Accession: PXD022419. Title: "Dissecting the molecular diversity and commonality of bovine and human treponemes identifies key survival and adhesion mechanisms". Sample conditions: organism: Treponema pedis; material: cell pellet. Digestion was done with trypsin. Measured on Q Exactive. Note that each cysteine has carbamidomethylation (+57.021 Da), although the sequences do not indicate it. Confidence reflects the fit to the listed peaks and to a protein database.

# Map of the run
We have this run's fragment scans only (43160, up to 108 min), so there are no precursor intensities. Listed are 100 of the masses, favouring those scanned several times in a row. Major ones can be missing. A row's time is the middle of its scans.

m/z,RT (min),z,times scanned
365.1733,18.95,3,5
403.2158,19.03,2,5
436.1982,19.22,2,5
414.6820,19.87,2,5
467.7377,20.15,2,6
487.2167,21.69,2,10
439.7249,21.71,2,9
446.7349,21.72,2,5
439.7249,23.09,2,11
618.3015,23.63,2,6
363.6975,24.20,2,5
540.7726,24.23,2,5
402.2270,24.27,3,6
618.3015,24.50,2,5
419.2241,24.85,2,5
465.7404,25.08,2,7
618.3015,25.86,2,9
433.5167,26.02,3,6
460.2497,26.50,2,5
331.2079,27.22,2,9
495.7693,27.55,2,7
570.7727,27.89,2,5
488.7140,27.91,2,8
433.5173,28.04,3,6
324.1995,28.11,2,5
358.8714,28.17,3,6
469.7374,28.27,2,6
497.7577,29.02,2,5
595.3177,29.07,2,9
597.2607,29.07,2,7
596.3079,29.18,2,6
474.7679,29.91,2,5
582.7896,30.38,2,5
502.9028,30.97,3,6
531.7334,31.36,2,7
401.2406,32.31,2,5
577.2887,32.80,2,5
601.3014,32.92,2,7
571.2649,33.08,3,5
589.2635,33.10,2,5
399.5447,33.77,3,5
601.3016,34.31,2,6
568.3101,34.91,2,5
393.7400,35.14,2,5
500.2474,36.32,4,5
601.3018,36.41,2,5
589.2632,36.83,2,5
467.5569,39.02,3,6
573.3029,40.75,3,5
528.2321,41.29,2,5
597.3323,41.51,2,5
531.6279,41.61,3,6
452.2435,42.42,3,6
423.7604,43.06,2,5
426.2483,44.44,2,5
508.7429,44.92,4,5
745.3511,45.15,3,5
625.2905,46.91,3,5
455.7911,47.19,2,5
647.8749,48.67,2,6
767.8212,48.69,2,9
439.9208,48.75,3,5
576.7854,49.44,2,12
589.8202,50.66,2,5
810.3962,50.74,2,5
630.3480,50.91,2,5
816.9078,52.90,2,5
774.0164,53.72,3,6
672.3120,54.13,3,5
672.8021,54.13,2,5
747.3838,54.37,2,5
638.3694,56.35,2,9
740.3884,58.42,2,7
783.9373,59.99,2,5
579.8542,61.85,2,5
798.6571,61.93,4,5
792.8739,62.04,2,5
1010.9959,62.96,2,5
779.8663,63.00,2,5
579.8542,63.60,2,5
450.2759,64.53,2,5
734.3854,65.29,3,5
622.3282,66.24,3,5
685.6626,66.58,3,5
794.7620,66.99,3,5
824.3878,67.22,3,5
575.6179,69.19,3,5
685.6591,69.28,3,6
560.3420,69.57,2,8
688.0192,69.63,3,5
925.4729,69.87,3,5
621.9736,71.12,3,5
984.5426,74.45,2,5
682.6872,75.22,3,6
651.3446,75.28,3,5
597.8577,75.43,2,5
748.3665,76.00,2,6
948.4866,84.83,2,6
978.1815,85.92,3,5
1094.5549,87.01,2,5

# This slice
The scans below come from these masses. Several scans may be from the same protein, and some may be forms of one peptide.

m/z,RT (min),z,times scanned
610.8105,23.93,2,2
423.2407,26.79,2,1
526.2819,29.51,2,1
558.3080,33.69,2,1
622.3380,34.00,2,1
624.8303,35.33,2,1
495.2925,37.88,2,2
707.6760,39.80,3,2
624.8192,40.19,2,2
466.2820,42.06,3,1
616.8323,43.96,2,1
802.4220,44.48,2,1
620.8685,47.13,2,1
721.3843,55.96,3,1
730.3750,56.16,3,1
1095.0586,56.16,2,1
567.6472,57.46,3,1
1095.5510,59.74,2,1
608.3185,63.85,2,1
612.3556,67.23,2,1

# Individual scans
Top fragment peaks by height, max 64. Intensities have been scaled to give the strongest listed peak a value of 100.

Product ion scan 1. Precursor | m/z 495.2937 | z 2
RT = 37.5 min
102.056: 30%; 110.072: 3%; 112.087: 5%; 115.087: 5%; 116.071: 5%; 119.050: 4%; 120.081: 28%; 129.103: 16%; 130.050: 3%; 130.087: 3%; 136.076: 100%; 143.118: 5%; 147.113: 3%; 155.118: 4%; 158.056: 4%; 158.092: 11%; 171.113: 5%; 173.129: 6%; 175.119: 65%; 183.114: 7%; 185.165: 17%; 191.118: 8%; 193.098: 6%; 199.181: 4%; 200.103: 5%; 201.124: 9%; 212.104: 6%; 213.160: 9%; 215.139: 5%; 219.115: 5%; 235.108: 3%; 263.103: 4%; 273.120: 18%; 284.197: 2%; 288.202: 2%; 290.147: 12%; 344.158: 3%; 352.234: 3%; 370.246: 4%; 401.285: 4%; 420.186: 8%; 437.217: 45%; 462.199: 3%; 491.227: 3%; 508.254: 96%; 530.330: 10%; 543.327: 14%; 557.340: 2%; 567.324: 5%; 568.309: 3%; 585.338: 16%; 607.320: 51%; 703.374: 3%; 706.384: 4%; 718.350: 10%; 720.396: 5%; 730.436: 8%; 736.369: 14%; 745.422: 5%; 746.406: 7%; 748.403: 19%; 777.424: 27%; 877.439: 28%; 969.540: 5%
Possible peptides:
1) VIAYPSIAR | 90%
From: RND family efflux transporter MFP subunit (TPE_0413, S6A7Y8, Treponema pedis)
Peak labels:
175.119 y1
543.327 y5
706.384 y6
777.424 y7
213.160 b2
284.197 b3
158.092 y1-NH3
185.165 a2
112.087 R-NH3 immonium
136.076 Y immonium
Another precursor seems to contribute: KLQASGYEVAFDR [z=3] - y2 290.147, b3 370.246, y3 437.217, y4 508.254, b6 585.338, y5 607.320, b7 748.403, b8 877.439

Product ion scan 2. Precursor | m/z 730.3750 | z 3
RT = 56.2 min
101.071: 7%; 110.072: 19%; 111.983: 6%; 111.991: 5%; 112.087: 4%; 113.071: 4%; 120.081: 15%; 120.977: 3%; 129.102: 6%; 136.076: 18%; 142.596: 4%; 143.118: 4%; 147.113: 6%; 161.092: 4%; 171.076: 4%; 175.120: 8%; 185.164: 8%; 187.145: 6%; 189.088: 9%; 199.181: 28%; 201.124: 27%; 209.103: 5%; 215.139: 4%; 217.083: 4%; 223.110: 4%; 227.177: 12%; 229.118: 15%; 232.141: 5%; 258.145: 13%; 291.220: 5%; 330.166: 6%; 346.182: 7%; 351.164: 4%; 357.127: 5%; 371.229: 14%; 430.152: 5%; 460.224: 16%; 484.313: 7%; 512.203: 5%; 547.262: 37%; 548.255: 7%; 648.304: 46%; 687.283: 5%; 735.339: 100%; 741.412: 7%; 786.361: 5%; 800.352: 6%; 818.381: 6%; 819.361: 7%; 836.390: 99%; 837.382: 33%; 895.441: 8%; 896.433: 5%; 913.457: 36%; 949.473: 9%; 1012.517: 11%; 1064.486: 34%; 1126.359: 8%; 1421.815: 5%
Possible peptides:
1) ILSGLQEGDVLDITSTSNNGR | 99%
From: RND family efflux transporter MFP subunit (TPE_0413, S6A7Y8, Treponema pedis)
Peak labels:
175.120 y1
232.141 y2
346.182 y3
460.224 y4
547.262 y5
648.304 y6
735.339 y7
836.390 y8
949.473 y9
1064.486 y10
227.177 b2
371.229 b4
484.313 b5
741.412 b7
913.457 b9
1012.517 b10
818.381 y8-H2O
819.361 y8-NH3
895.441 b9-H2O
896.433 b9-NH3
199.181 a2
161.092 int. TS-CO
171.076 int. TS-H2O
187.145 int. IT-CO
189.088 int. TS
201.124 int. LS
215.139 int. IT
229.118 int. LD
258.145 int. LSG
330.166 int. DIT
101.071 Q immonium
112.087 R-NH3 immonium

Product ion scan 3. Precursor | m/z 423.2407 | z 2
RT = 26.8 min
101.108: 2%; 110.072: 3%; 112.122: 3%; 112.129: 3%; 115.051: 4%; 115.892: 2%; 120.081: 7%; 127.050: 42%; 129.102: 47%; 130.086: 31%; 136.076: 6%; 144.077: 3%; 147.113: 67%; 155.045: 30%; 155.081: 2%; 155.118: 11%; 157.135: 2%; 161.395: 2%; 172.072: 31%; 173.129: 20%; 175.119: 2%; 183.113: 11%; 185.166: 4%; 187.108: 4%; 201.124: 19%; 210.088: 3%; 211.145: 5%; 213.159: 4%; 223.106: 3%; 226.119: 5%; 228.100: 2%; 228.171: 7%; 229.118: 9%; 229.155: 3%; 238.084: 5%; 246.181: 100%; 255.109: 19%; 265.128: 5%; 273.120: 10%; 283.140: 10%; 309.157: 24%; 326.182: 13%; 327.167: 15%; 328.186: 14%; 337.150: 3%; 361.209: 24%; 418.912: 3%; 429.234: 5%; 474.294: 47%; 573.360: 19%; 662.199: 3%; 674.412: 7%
Possible peptides:
1) GNTVLDVK | 99%
From: RND family efflux transporter MFP subunit (TPE_0413, S6A7Y8, Treponema pedis)
Peak labels:
147.113 y1
246.181 y2
361.209 y3
474.294 y4
573.360 y5
674.412 y6
172.072 b2
273.120 b3
129.102 y1-H2O
130.086 y1-NH3
228.171 y2-H2O
229.155 y2-NH3
155.045 b2-NH3
255.109 b3-H2O
144.077 a2
173.129 int. TV-CO
183.113 int. TV-H2O
185.166 int. VL-CO
201.124 int. TV
213.159 int. VL
229.118 int. LD
328.186 int. VLD
429.234 int. TVLD
101.108 K immonium

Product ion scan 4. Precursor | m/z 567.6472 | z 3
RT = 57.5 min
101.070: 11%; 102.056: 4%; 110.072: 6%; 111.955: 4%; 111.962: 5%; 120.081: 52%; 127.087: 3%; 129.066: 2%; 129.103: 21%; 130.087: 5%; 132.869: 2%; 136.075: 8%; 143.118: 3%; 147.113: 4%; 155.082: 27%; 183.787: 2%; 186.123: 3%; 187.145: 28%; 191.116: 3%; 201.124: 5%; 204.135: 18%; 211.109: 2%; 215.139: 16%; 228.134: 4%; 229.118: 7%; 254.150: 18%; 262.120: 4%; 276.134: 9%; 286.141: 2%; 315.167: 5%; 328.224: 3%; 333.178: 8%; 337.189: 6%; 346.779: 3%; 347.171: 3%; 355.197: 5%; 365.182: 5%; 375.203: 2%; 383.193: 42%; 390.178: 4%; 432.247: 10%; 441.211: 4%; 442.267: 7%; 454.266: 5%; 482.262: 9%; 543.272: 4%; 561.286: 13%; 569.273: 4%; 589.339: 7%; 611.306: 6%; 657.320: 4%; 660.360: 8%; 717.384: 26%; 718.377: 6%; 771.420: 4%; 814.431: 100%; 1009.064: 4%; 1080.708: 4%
Possible peptides:
1) TLLNFQAVPGVEVEGK | 99%
From: RND family efflux transporter MFP subunit (TPE_0413, S6A7Y8, Treponema pedis)
Peak labels:
147.113 y1
204.135 y2
333.178 y3
432.247 y4
561.286 y5
660.360 y6
814.431 y8
215.139 b2
328.224 b3
442.267 b4
589.339 b5
129.103 y1-H2O
130.087 y1-NH3
186.123 y2-H2O
315.167 y3-H2O
543.272 y5-H2O
187.145 a2
127.087 int. PG-CO
155.082 int. PG
201.124 int. VE-CO
211.109 int. VE-H2O
228.134 int. LN
229.118 int. VE
254.150 int. VPG
262.120 int. NF
276.134 int. FQ
286.141 int. GVE
347.171 int. FQA
375.203 int. LNF
383.193 int. PGVE
390.178 int. NFQ
482.262 int. PGVEV
611.306 int. PGVEVE
101.070 Q immonium
102.056 E immonium
120.081 F immonium

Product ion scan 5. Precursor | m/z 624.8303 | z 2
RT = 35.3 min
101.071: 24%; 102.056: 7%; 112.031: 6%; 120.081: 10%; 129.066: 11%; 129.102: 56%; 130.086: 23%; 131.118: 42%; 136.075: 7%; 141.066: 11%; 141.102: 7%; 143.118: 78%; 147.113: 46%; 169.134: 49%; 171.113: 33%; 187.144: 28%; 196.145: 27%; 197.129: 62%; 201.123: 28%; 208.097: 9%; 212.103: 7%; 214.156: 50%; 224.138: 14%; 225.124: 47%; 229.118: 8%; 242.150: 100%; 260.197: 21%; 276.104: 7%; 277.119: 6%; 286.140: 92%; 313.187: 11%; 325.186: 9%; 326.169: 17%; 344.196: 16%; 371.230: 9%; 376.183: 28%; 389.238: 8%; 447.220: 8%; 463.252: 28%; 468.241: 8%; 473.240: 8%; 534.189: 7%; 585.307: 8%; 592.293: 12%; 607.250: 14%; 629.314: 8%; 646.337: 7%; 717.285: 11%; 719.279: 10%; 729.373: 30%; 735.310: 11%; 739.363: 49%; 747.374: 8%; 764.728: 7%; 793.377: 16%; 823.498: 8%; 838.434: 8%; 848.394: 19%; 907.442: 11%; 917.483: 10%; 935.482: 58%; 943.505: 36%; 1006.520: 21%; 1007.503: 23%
Possible peptides:
1) QLTLM(ox)QEELK | 99%
From: RND family efflux transporter MFP subunit (TPE_0413, S6A7Y8, Treponema pedis)
Peak labels:
147.113 y1
260.197 y2
389.238 y3
646.337 y5
793.377 y6
1007.503 y8
242.150 b2
129.102 y1-H2O
130.086 y1-NH3
371.230 y3-H2O
629.314 y5-NH3
729.373 y6-CH4SO
943.505 y8-CH4SO
224.138 b2-H2O
225.124 b2-NH3
325.186 b3-H2O
326.169 b3-NH3
585.307 b5-H2O
101.071 a1
214.156 a2
534.189 int. M(ox)QEE
102.056 E immonium
Another precursor seems to contribute: AVDLIQCAGGDK [z=2] - b2 171.113, b3 286.140, y4 376.183, y5 447.220, y6 607.250, y7 735.310, y8 848.394

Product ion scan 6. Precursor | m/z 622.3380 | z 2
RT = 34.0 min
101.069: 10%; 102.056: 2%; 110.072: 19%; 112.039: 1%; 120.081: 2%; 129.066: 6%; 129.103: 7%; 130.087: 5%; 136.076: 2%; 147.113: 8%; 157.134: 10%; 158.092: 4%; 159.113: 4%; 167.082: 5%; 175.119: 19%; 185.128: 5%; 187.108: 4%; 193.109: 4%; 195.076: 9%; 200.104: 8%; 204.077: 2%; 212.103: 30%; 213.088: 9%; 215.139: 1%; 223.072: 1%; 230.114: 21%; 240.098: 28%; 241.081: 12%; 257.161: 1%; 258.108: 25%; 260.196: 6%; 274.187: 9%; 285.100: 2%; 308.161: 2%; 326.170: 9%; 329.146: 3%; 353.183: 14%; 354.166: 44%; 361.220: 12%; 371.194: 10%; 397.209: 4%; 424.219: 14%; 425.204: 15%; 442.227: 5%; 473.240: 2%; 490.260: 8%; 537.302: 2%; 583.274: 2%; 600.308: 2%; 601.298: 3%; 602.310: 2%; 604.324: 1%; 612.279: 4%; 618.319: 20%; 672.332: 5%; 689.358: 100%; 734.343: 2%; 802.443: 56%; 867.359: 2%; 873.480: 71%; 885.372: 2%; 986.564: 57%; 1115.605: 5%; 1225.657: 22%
Possible peptides:
1) QELAIAQESVR | 99%
From: RND family efflux transporter MFP subunit (TPE_0413, S6A7Y8, Treponema pedis)
Peak labels:
175.119 y1
274.187 y2
361.220 y3
490.260 y4
618.319 y5
689.358 y6
802.443 y7
873.480 y8
986.564 y9
1115.605 y10
258.108 b2
371.194 b3
442.227 b4
158.092 y1-NH3
257.161 y2-NH3
473.240 y4-NH3
600.308 y5-H2O
601.298 y5-NH3
672.332 y6-NH3
240.098 b2-H2O
241.081 b2-NH3
353.183 b3-H2O
354.166 b3-NH3
424.219 b4-H2O
425.204 b4-NH3
537.302 b5-H2O
101.069 a1
230.114 a2
157.134 int. LA-CO
159.113 int. SV-CO
185.128 int. LA
187.108 int. SV
200.104 int. AQ
329.146 int. AQE
102.056 E immonium

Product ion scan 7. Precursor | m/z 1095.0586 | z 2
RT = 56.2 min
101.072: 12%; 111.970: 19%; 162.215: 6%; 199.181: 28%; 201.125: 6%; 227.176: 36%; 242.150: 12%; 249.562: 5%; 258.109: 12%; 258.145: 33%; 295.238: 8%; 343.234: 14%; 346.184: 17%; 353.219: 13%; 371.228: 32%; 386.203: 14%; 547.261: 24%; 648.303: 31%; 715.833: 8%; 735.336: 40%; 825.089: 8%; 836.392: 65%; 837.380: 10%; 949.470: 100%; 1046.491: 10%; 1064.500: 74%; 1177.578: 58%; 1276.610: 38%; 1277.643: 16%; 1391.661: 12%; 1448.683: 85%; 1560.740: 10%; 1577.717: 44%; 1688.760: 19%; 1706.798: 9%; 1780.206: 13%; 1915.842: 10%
Same neutral mass as scan 2, in a different charge state and at about the same time. Recurring here: that scan's b4, y3, y5, y6, y7, y8, y9 and y10.
Possible peptides:
1) ILSGLQEGDVLDITSTSNNGR | 99%
From: RND family efflux transporter MFP subunit (TPE_0413, S6A7Y8, Treponema pedis)
Peak labels:
346.184 y3
547.261 y5
648.303 y6
735.336 y7
836.392 y8
949.470 y9
1064.500 y10
1177.578 y11
1391.661 y13
1448.683 y14
1577.717 y15
227.176 b2
371.228 b4
1046.491 y10-H2O
715.833 y14-H2O²⁺
1560.740 y15-NH3
1688.760 y16-NH3
353.219 b4-H2O
199.181 a2
343.234 a4
201.125 int. LS
242.150 int. LQ
258.109 int. QE
258.145 int. LSG
386.203 int. SGLQ
101.072 Q immonium

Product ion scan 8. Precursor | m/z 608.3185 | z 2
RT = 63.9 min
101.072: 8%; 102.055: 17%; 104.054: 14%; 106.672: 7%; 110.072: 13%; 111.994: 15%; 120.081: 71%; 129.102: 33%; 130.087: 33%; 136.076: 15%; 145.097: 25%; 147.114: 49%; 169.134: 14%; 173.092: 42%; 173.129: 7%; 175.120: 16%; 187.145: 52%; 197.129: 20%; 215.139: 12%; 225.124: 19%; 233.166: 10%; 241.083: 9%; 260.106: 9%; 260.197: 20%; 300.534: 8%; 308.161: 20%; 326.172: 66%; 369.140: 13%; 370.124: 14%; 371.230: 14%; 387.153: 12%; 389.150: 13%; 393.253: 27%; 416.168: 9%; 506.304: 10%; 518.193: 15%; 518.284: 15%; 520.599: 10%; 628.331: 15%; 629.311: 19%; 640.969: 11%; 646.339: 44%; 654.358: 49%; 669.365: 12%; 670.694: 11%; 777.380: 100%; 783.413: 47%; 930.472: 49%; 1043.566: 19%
Relative to scan 5, this peptide measures about 33.02 Da lighter. Shared peaks include scan 5's y1, y2 and y5.
Possible peptides:
1) (pyro)-QLTLMQEELK | 99%
From: RND family efflux transporter MFP subunit (TPE_0413, S6A7Y8, Treponema pedis)
Peak labels:
147.114 y1
260.197 y2
518.284 y4
646.339 y5
777.380 y6
225.124 b2
326.172 b3
129.102 y1-H2O
130.087 y1-NH3
371.230 y3-H2O
628.331 y5-H2O
629.311 y5-NH3
308.161 b3-H2O
197.129 a2
369.140 int. QEE-H2O
387.153 int. QEE
389.150 int. MQE
518.193 int. MQEE
101.072 Q immonium
102.055 E immonium
104.054 M immonium

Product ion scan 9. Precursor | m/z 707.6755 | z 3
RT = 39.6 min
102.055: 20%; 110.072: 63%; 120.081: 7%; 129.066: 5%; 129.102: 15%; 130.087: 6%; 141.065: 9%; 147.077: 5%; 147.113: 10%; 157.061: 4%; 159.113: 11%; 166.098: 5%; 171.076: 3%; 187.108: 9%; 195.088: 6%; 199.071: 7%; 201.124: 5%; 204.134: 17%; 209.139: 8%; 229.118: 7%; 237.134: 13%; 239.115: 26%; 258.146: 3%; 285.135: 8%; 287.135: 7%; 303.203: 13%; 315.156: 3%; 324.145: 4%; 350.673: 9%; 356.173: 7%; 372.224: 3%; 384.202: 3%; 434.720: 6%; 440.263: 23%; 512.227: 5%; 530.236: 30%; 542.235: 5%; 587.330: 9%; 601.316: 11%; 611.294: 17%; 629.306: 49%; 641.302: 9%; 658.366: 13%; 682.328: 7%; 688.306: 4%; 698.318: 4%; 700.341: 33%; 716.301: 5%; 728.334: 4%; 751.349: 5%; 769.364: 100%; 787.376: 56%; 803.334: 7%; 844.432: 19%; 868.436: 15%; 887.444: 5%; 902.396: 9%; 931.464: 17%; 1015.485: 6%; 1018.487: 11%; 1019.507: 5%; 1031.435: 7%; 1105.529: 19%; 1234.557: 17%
Possible peptides: no confident match
Part of the spectrum fits: HTFSGVASVESSSGEAFHVGK [z=3] - y1 147.113, y2 204.134, b2 239.115, y3 303.203, y4 440.263, b5 530.236, y5 587.330, b6 629.306, y6 658.366, b7 700.341, b8 787.376, y8 844.432, y9 931.464, b10 1015.485, y11 1105.529

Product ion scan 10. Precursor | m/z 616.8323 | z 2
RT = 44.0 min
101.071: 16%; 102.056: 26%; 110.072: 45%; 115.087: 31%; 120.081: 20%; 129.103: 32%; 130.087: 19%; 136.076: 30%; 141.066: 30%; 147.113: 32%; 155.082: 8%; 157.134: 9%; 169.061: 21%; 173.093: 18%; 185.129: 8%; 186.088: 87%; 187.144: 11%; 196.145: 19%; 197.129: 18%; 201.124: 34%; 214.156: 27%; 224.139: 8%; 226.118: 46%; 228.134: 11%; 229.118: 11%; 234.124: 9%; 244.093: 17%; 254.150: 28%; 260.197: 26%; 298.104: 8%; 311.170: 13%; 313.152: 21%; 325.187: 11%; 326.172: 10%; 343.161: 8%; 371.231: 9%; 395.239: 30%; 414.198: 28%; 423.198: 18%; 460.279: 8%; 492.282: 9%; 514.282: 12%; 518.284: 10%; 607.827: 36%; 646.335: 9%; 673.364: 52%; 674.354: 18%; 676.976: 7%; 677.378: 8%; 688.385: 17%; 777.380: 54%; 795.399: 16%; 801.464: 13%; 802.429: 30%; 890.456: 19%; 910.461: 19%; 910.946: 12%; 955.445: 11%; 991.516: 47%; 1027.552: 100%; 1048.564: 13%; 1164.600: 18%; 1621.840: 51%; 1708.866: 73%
Relative to scan 5, the neutral mass is about 16.00 Da lighter. The peaks in common include scan 5's y1, y2 and y5. Shifted by that mass: scan 5's y6 to 777.380, y8 to 991.516.
Possible peptides:
1) QLTLMQEELK | 99%
From: RND family efflux transporter MFP subunit (TPE_0413, S6A7Y8, Treponema pedis)
Peak labels:
147.113 y1
260.197 y2
518.284 y4
646.335 y5
777.380 y6
890.456 y7
991.516 y8
129.103 y1-H2O
130.087 y1-NH3
371.231 y3-H2O
224.139 b2-H2O
325.187 b3-H2O
326.172 b3-NH3
955.445 b8-H2O
101.071 a1
214.156 a2
607.827 prec-H2O²⁺
102.056 E immonium

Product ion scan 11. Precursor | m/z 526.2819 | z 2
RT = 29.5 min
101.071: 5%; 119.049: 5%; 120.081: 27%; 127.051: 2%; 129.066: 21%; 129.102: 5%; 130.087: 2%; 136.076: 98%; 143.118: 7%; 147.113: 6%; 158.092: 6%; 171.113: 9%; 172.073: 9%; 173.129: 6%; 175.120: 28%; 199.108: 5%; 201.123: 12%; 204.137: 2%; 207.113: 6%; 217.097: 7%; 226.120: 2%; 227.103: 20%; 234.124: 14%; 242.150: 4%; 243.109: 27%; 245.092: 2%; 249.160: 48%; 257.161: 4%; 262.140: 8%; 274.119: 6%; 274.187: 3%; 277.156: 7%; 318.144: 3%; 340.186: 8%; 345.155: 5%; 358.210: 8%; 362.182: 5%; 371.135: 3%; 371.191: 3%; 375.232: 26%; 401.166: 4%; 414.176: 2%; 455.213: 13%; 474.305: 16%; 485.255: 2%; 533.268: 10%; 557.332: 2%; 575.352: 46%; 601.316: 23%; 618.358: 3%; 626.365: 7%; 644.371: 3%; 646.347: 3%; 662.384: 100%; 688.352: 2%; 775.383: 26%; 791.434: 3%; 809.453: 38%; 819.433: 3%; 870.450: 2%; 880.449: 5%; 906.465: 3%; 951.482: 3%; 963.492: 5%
Possible peptides:
1) AGNFSTVTVR | 99%
From: RND family efflux transporter MFP subunit (TPE_0413, S6A7Y8, Treponema pedis)
Peak labels:
175.120 y1
274.187 y2
375.232 y3
474.305 y4
575.352 y5
662.384 y6
809.453 y7
129.066 b2
243.109 b3
158.092 y1-NH3
257.161 y2-NH3
358.210 y3-NH3
644.371 y6-H2O
906.465 y8-NH3
963.492 y9-NH3
101.071 a2
172.073 int. GN
173.129 int. TV-CO
201.123 int. TV
120.081 F immonium

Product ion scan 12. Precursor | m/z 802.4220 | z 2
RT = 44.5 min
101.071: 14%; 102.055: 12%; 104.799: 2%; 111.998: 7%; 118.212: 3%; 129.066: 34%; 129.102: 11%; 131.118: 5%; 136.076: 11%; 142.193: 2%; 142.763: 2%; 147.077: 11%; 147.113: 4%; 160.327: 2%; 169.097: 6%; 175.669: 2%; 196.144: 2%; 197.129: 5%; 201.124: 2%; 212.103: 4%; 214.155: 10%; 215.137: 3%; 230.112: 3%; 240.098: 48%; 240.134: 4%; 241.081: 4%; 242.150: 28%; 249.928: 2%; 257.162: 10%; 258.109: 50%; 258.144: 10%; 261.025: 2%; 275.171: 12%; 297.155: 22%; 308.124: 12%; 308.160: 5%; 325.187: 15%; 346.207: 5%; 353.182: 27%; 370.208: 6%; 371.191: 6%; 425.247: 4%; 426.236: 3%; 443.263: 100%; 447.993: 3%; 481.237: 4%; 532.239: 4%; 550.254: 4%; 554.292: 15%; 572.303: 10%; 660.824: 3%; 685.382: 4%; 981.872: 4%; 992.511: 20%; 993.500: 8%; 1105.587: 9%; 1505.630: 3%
Possible peptides:
1) EQIQISGYIEPAQK | 99%
From: RND family efflux transporter MFP subunit (TPE_0413, S6A7Y8, Treponema pedis)
Peak labels:
147.113 y1
275.171 y2
346.207 y3
443.263 y4
572.303 y5
685.382 y6
992.511 y9
1105.587 y10
258.109 b2
371.191 b3
129.102 y1-H2O
257.162 y2-H2O
258.144 y2-NH3
425.247 y4-H2O
426.236 y4-NH3
554.292 y5-H2O
240.098 b2-H2O
241.081 b2-NH3
353.182 b3-H2O
481.237 b4-H2O
102.055 a1
230.112 a2
169.097 int. PA
201.124 int. IS
214.155 int. QI-CO
242.150 int. QI
297.155 int. PAQ
308.124 int. SGY
370.208 int. QIQ
101.071 Q immonium
136.076 Y immonium

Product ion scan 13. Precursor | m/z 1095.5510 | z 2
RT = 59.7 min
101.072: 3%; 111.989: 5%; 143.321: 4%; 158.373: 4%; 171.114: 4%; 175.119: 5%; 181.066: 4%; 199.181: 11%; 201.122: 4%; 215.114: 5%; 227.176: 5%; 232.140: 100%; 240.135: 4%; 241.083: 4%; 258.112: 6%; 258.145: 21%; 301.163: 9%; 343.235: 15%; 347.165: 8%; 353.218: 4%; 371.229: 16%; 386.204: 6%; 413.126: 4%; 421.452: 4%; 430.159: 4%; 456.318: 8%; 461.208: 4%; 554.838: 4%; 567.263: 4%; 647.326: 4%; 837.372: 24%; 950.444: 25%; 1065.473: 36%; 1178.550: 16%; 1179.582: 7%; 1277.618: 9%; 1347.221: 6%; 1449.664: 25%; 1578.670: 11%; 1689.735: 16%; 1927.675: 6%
Relative to scan 2, the neutral mass is about 0.98 Da heavier. Shared peaks include that scan's b2, b4, y1 and y2. Moved by the same mass: that scan's y3 to 347.165, y4 to 461.208, y8 to 837.372, y9 to 950.444, y10 to 1065.473.
Possible peptides:
1) ILSGLQEGDVLDITSTSNN(deam)GR | 99%
From: RND family efflux transporter MFP subunit (TPE_0413, S6A7Y8, Treponema pedis)
Peak labels:
175.119 y1
232.140 y2
347.165 y3
461.208 y4
837.372 y8
950.444 y9
1065.473 y10
1178.550 y11
1277.618 y12
1449.664 y14
227.176 b2
371.229 b4
215.114 y2-NH3
1689.735 y16-NH3
353.218 b4-H2O
199.181 a2
343.235 a4
171.114 int. GL
201.122 int. LS
240.135 int. LSG-H2O
258.145 int. LSG
386.204 int. SGLQ
101.072 Q immonium

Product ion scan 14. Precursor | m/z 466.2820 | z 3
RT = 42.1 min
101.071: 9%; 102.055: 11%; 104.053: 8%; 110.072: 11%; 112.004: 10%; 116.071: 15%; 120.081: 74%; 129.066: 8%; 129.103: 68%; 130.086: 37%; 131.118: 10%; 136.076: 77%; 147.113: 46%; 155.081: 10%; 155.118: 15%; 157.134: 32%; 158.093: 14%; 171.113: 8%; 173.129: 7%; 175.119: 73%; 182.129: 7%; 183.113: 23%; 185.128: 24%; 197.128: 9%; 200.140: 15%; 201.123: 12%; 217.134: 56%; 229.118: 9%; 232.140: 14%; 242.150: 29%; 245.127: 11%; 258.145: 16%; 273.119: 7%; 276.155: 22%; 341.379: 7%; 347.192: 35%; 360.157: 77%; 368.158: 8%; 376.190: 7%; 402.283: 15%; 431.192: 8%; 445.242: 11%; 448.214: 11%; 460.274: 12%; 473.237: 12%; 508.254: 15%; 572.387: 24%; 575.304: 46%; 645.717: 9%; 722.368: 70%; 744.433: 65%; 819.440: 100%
Possible peptides:
1) QVLQALGDGIVKR | 90%
From: RND family efflux transporter MFP subunit (TPE_0413, S6A7Y8, Treponema pedis)
Peak labels:
175.119 y1
402.283 y3
572.387 y5
744.433 y7
158.093 y1-NH3
101.071 a1
200.140 a2
460.274 prec-H2O³⁺
Another precursor seems to contribute: IPFDIAEK [z=2] - y1 147.113, y2 276.155, y3 347.192, b4 473.237, y5 575.304, y6 722.368

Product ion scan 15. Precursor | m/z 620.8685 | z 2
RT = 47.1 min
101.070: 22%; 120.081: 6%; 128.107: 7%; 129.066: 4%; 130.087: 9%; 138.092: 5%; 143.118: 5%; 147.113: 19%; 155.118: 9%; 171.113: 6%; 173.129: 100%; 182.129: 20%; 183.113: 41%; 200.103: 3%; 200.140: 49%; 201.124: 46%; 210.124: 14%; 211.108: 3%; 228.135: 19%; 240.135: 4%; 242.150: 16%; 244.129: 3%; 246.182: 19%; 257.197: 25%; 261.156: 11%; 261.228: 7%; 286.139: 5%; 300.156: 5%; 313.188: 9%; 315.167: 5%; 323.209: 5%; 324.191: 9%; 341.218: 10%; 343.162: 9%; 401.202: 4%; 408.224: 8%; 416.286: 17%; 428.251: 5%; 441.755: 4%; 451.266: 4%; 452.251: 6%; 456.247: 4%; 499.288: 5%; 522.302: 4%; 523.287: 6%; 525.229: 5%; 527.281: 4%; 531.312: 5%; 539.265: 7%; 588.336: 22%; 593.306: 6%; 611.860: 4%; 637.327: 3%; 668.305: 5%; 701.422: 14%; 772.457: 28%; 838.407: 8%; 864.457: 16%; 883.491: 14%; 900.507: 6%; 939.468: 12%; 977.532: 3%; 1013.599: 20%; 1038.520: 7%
Relative to scan 14, the neutral mass is about 156.10 Da lighter. Shifted by that mass: that scan's y3 to 246.182 (y2 here), y5 to 416.286 (y4 here), y7 to 588.336 (y6 here).
Possible peptides:
1) QVLQALGDGIVK | 99%
From: RND family efflux transporter MFP subunit (TPE_0413, S6A7Y8, Treponema pedis)
Peak labels:
147.113 y1
246.182 y2
416.286 y4
531.312 y5
588.336 y6
701.422 y7
772.457 y8
1013.599 y10
228.135 b2
341.218 b3
130.087 y1-NH3
883.491 y9-NH3
441.755 y9-H2O²⁺
210.124 b2-H2O
211.108 b2-NH3
323.209 b3-H2O
324.191 b3-NH3
451.266 b4-H2O
452.251 b4-NH3
522.302 b5-H2O
523.287 b5-NH3
864.457 b9-H2O
101.070 a1
200.140 a2
611.860 prec-H2O²⁺
143.118 int. LG-CO
171.113 int. LG
200.103 int. QA
242.150 int. LQ
286.139 int. LGD
313.188 int. LQA
343.162 int. LGDG

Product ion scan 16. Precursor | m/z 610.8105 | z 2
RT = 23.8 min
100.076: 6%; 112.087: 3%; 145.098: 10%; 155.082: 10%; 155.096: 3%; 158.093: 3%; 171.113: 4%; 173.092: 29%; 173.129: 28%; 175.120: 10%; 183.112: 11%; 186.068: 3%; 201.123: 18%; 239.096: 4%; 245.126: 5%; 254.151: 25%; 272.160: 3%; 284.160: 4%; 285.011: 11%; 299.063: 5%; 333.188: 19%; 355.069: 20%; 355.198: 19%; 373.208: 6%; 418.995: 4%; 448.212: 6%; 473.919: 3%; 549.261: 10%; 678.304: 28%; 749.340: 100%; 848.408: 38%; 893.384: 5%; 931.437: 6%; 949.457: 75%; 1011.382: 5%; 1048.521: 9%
Possible peptides:
1) ATVTVAETDASR | 99%
From: RND family efflux transporter MFP subunit (TPE_0413, S6A7Y8, Treponema pedis)
Peak labels:
175.120 y1
333.188 y3
448.212 y4
549.261 y5
678.304 y6
749.340 y7
848.408 y8
949.457 y9
1048.521 y10
173.092 b2
272.160 b3
373.208 b4
158.093 y1-NH3
245.126 y2-NH3
931.437 y9-H2O
155.082 b2-H2O
254.151 b3-H2O
355.198 b4-H2O
145.098 a2
171.113 int. VA
173.129 int. TV-CO
183.112 int. TV-H2O
201.123 int. TV
112.087 R-NH3 immonium

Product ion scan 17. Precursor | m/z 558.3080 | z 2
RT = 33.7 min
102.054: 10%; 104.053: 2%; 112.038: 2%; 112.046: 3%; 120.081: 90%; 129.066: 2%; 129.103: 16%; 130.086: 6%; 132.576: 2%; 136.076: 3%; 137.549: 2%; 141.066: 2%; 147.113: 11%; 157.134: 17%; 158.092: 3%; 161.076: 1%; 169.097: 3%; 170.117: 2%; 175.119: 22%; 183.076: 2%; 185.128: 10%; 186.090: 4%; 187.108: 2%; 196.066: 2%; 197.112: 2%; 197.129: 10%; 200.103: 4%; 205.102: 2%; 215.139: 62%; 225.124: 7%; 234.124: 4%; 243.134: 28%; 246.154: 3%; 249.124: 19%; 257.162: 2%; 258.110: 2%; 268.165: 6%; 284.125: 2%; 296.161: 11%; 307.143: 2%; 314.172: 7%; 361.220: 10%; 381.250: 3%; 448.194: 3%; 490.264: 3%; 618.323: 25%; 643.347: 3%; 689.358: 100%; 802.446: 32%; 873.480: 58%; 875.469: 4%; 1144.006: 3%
Against scan 6, the neutral mass is about 128.06 Da lighter. Recurring here: that scan's y1, y3, y4, y5, y6, y7 and y8. Moved by the same mass: scan 6's b3 to 243.134 (b2 here), b4 to 314.172 (b3 here).
Possible peptides:
1) ELAIAQESVR | 99%
From: RND family efflux transporter MFP subunit (TPE_0413, S6A7Y8, Treponema pedis)
Peak labels:
175.119 y1
361.220 y3
490.264 y4
618.323 y5
689.358 y6
802.446 y7
873.480 y8
243.134 b2
314.172 b3
158.092 y1-NH3
257.162 y2-NH3
225.124 b2-H2O
296.161 b3-H2O
102.054 a1
215.139 a2
157.134 int. LA-CO
169.097 int. SV-H2O
185.128 int. LA
187.108 int. SV
200.103 int. AQ
258.110 int. QE

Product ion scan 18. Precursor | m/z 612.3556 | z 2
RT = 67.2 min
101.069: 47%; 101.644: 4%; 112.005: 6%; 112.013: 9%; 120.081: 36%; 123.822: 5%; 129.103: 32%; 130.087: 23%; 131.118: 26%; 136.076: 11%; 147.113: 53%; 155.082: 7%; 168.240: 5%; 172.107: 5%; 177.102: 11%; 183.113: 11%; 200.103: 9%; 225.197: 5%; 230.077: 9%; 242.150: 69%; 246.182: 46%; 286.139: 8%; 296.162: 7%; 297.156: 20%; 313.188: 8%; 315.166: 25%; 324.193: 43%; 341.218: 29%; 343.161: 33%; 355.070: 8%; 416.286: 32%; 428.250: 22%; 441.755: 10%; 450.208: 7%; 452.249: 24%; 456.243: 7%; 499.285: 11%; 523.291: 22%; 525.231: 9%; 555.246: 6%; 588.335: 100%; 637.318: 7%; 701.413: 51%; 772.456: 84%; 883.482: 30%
Against scan 15, this peptide measures about 17.03 Da lighter. Recurring here: that scan's y1, y2, y4, y6, y7 and y8. Shifted by that mass: that scan's b3 to 324.193.
Possible peptides:
1) (pyro)-QVLQALGDGIVK | 99%
From: RND family efflux transporter MFP subunit (TPE_0413, S6A7Y8, Treponema pedis)
Peak labels:
147.113 y1
246.182 y2
416.286 y4
588.335 y6
701.413 y7
772.456 y8
324.193 b3
452.249 b4
523.291 b5
129.103 y1-H2O
130.087 y1-NH3
883.482 y9-NH3
441.755 y9-H2O²⁺
183.113 a2
172.107 int. QA-CO
200.103 int. QA
230.077 int. GDG
242.150 int. LQ
286.139 int. LGD
313.188 int. LQA
341.218 int. VLQ
343.161 int. LGDG
101.069 Q immonium

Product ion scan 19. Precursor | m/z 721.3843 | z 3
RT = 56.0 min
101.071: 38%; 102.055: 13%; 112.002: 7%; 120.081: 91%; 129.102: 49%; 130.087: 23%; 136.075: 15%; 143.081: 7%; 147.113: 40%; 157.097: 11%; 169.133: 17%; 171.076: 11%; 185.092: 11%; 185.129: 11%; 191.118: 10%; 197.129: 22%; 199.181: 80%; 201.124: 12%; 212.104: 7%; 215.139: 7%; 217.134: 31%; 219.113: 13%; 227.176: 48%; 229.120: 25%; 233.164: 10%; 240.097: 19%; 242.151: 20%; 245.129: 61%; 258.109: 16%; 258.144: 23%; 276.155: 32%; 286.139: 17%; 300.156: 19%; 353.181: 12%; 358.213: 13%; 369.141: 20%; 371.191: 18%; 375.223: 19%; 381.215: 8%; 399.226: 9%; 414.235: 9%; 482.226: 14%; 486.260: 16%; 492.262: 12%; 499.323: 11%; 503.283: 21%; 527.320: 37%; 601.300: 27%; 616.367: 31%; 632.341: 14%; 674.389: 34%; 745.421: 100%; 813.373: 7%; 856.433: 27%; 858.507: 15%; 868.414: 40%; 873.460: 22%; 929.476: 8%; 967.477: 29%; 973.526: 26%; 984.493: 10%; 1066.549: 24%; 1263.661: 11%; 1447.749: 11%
Possible peptides:
1) KGDLIFALDSTQQELQVEK | 99%
From: RND family efflux transporter MFP subunit (TPE_0413, S6A7Y8, Treponema pedis)
Peak labels:
147.113 y1
276.155 y2
375.223 y3
503.283 y4
616.367 y5
873.460 y7
414.235 b4
527.320 b5
674.389 b6
745.421 b7
858.507 b8
973.526 b9
129.102 y1-H2O
130.087 y1-NH3
258.144 y2-H2O
486.260 y4-NH3
856.433 y7-NH3
984.493 y8-NH3
492.262 y8-H2O²⁺
499.323 a5
286.139 int. GDL
300.156 int. ALD
353.181 int. QEL-H2O
371.191 int. QEL
399.226 int. GDLI
101.071 Q immonium
102.055 E immonium
120.081 F immonium

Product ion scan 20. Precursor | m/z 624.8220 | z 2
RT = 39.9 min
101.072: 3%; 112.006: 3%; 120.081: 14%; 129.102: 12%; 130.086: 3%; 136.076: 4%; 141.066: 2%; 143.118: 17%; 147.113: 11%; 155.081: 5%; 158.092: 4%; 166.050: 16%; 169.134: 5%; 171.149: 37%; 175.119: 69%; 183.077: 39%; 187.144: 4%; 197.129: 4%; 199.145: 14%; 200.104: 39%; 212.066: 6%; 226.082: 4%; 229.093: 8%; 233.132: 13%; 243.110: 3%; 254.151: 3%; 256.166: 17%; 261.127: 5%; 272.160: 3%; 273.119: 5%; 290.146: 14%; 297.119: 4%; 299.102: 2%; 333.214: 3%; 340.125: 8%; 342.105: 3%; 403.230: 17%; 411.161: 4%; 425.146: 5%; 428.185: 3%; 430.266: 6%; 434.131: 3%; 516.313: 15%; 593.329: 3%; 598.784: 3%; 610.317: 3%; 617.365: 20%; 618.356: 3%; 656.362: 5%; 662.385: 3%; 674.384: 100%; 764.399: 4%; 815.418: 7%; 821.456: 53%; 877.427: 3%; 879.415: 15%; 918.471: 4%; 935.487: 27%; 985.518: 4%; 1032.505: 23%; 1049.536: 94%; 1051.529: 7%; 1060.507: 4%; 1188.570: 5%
Possible peptides:
1) AQNNFGTLIDR | 99%
From: RND family efflux transporter MFP subunit (TPE_0413, S6A7Y8, Treponema pedis)
Peak labels:
175.119 y1
290.146 y2
403.230 y3
516.313 y4
617.365 y5
674.384 y6
821.456 y7
935.487 y8
1049.536 y9
200.104 b2
428.185 b4
158.092 y1-NH3
273.119 y2-NH3
656.362 y6-H2O
918.471 y8-NH3
1032.505 y9-NH3
183.077 b2-NH3
297.119 b3-NH3
411.161 b4-NH3
229.093 int. NN
243.110 int. QN
254.151 int. GTL-H2O
272.160 int. GTL
101.072 Q immonium
120.081 F immonium

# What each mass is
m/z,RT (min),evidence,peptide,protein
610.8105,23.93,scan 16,ATVTVAETDASR,RND family efflux transporter MFP subunit (S6A7Y8)
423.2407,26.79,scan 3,GNTVLDVK,RND family efflux transporter MFP subunit (S6A7Y8)
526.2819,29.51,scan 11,AGNFSTVTVR,RND family efflux transporter MFP subunit (S6A7Y8)
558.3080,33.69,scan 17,ELAIAQESVR,RND family efflux transporter MFP subunit (S6A7Y8)
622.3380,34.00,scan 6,QELAIAQESVR,RND family efflux transporter MFP subunit (S6A7Y8)
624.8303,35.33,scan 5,QLTLM(ox)QEELK,RND family efflux transporter MFP subunit (S6A7Y8)
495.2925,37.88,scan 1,VIAYPSIAR,RND family efflux transporter MFP subunit (S6A7Y8)
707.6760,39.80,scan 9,unknown,-
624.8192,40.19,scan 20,AQNNFGTLIDR,RND family efflux transporter MFP subunit (S6A7Y8)
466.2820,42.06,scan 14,QVLQALGDGIVKR,RND family efflux transporter MFP subunit (S6A7Y8)
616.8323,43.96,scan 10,QLTLMQEELK,RND family efflux transporter MFP subunit (S6A7Y8)
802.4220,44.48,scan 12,EQIQISGYIEPAQK,RND family efflux transporter MFP subunit (S6A7Y8)
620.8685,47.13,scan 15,QVLQALGDGIVK,RND family efflux transporter MFP subunit (S6A7Y8)
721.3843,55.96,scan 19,KGDLIFALDSTQQELQVEK,RND family efflux transporter MFP subunit (S6A7Y8)
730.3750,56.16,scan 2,ILSGLQEGDVLDITSTSNNGR,RND family efflux transporter MFP subunit (S6A7Y8)
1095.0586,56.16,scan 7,ILSGLQEGDVLDITSTSNNGR,RND family efflux transporter MFP subunit (S6A7Y8)
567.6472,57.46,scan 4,TLLNFQAVPGVEVEGK,RND family efflux transporter MFP subunit (S6A7Y8)
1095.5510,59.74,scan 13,ILSGLQEGDVLDITSTSNN(deam)GR,RND family efflux transporter MFP subunit (S6A7Y8)
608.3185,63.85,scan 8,(pyro)-QLTLMQEELK,RND family efflux transporter MFP subunit (S6A7Y8)
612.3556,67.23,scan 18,(pyro)-QVLQALGDGIVK,RND family efflux transporter MFP subunit (S6A7Y8)

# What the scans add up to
- Scans 1, 2, 3, 4, 5, 6, 7, 8, 10, 11, 12, 13, 14, 15, 16, 17, 18, 19 and 20: 14 peptides of RND family efflux transporter MFP subunit (TPE_0413, S6A7Y8, Treponema pedis). These scans cover residues 47-56, 62-88, 99-128, 133-142, 174-184, 189-200, 207-231, 237-244 and 315-335 of its 335 residues.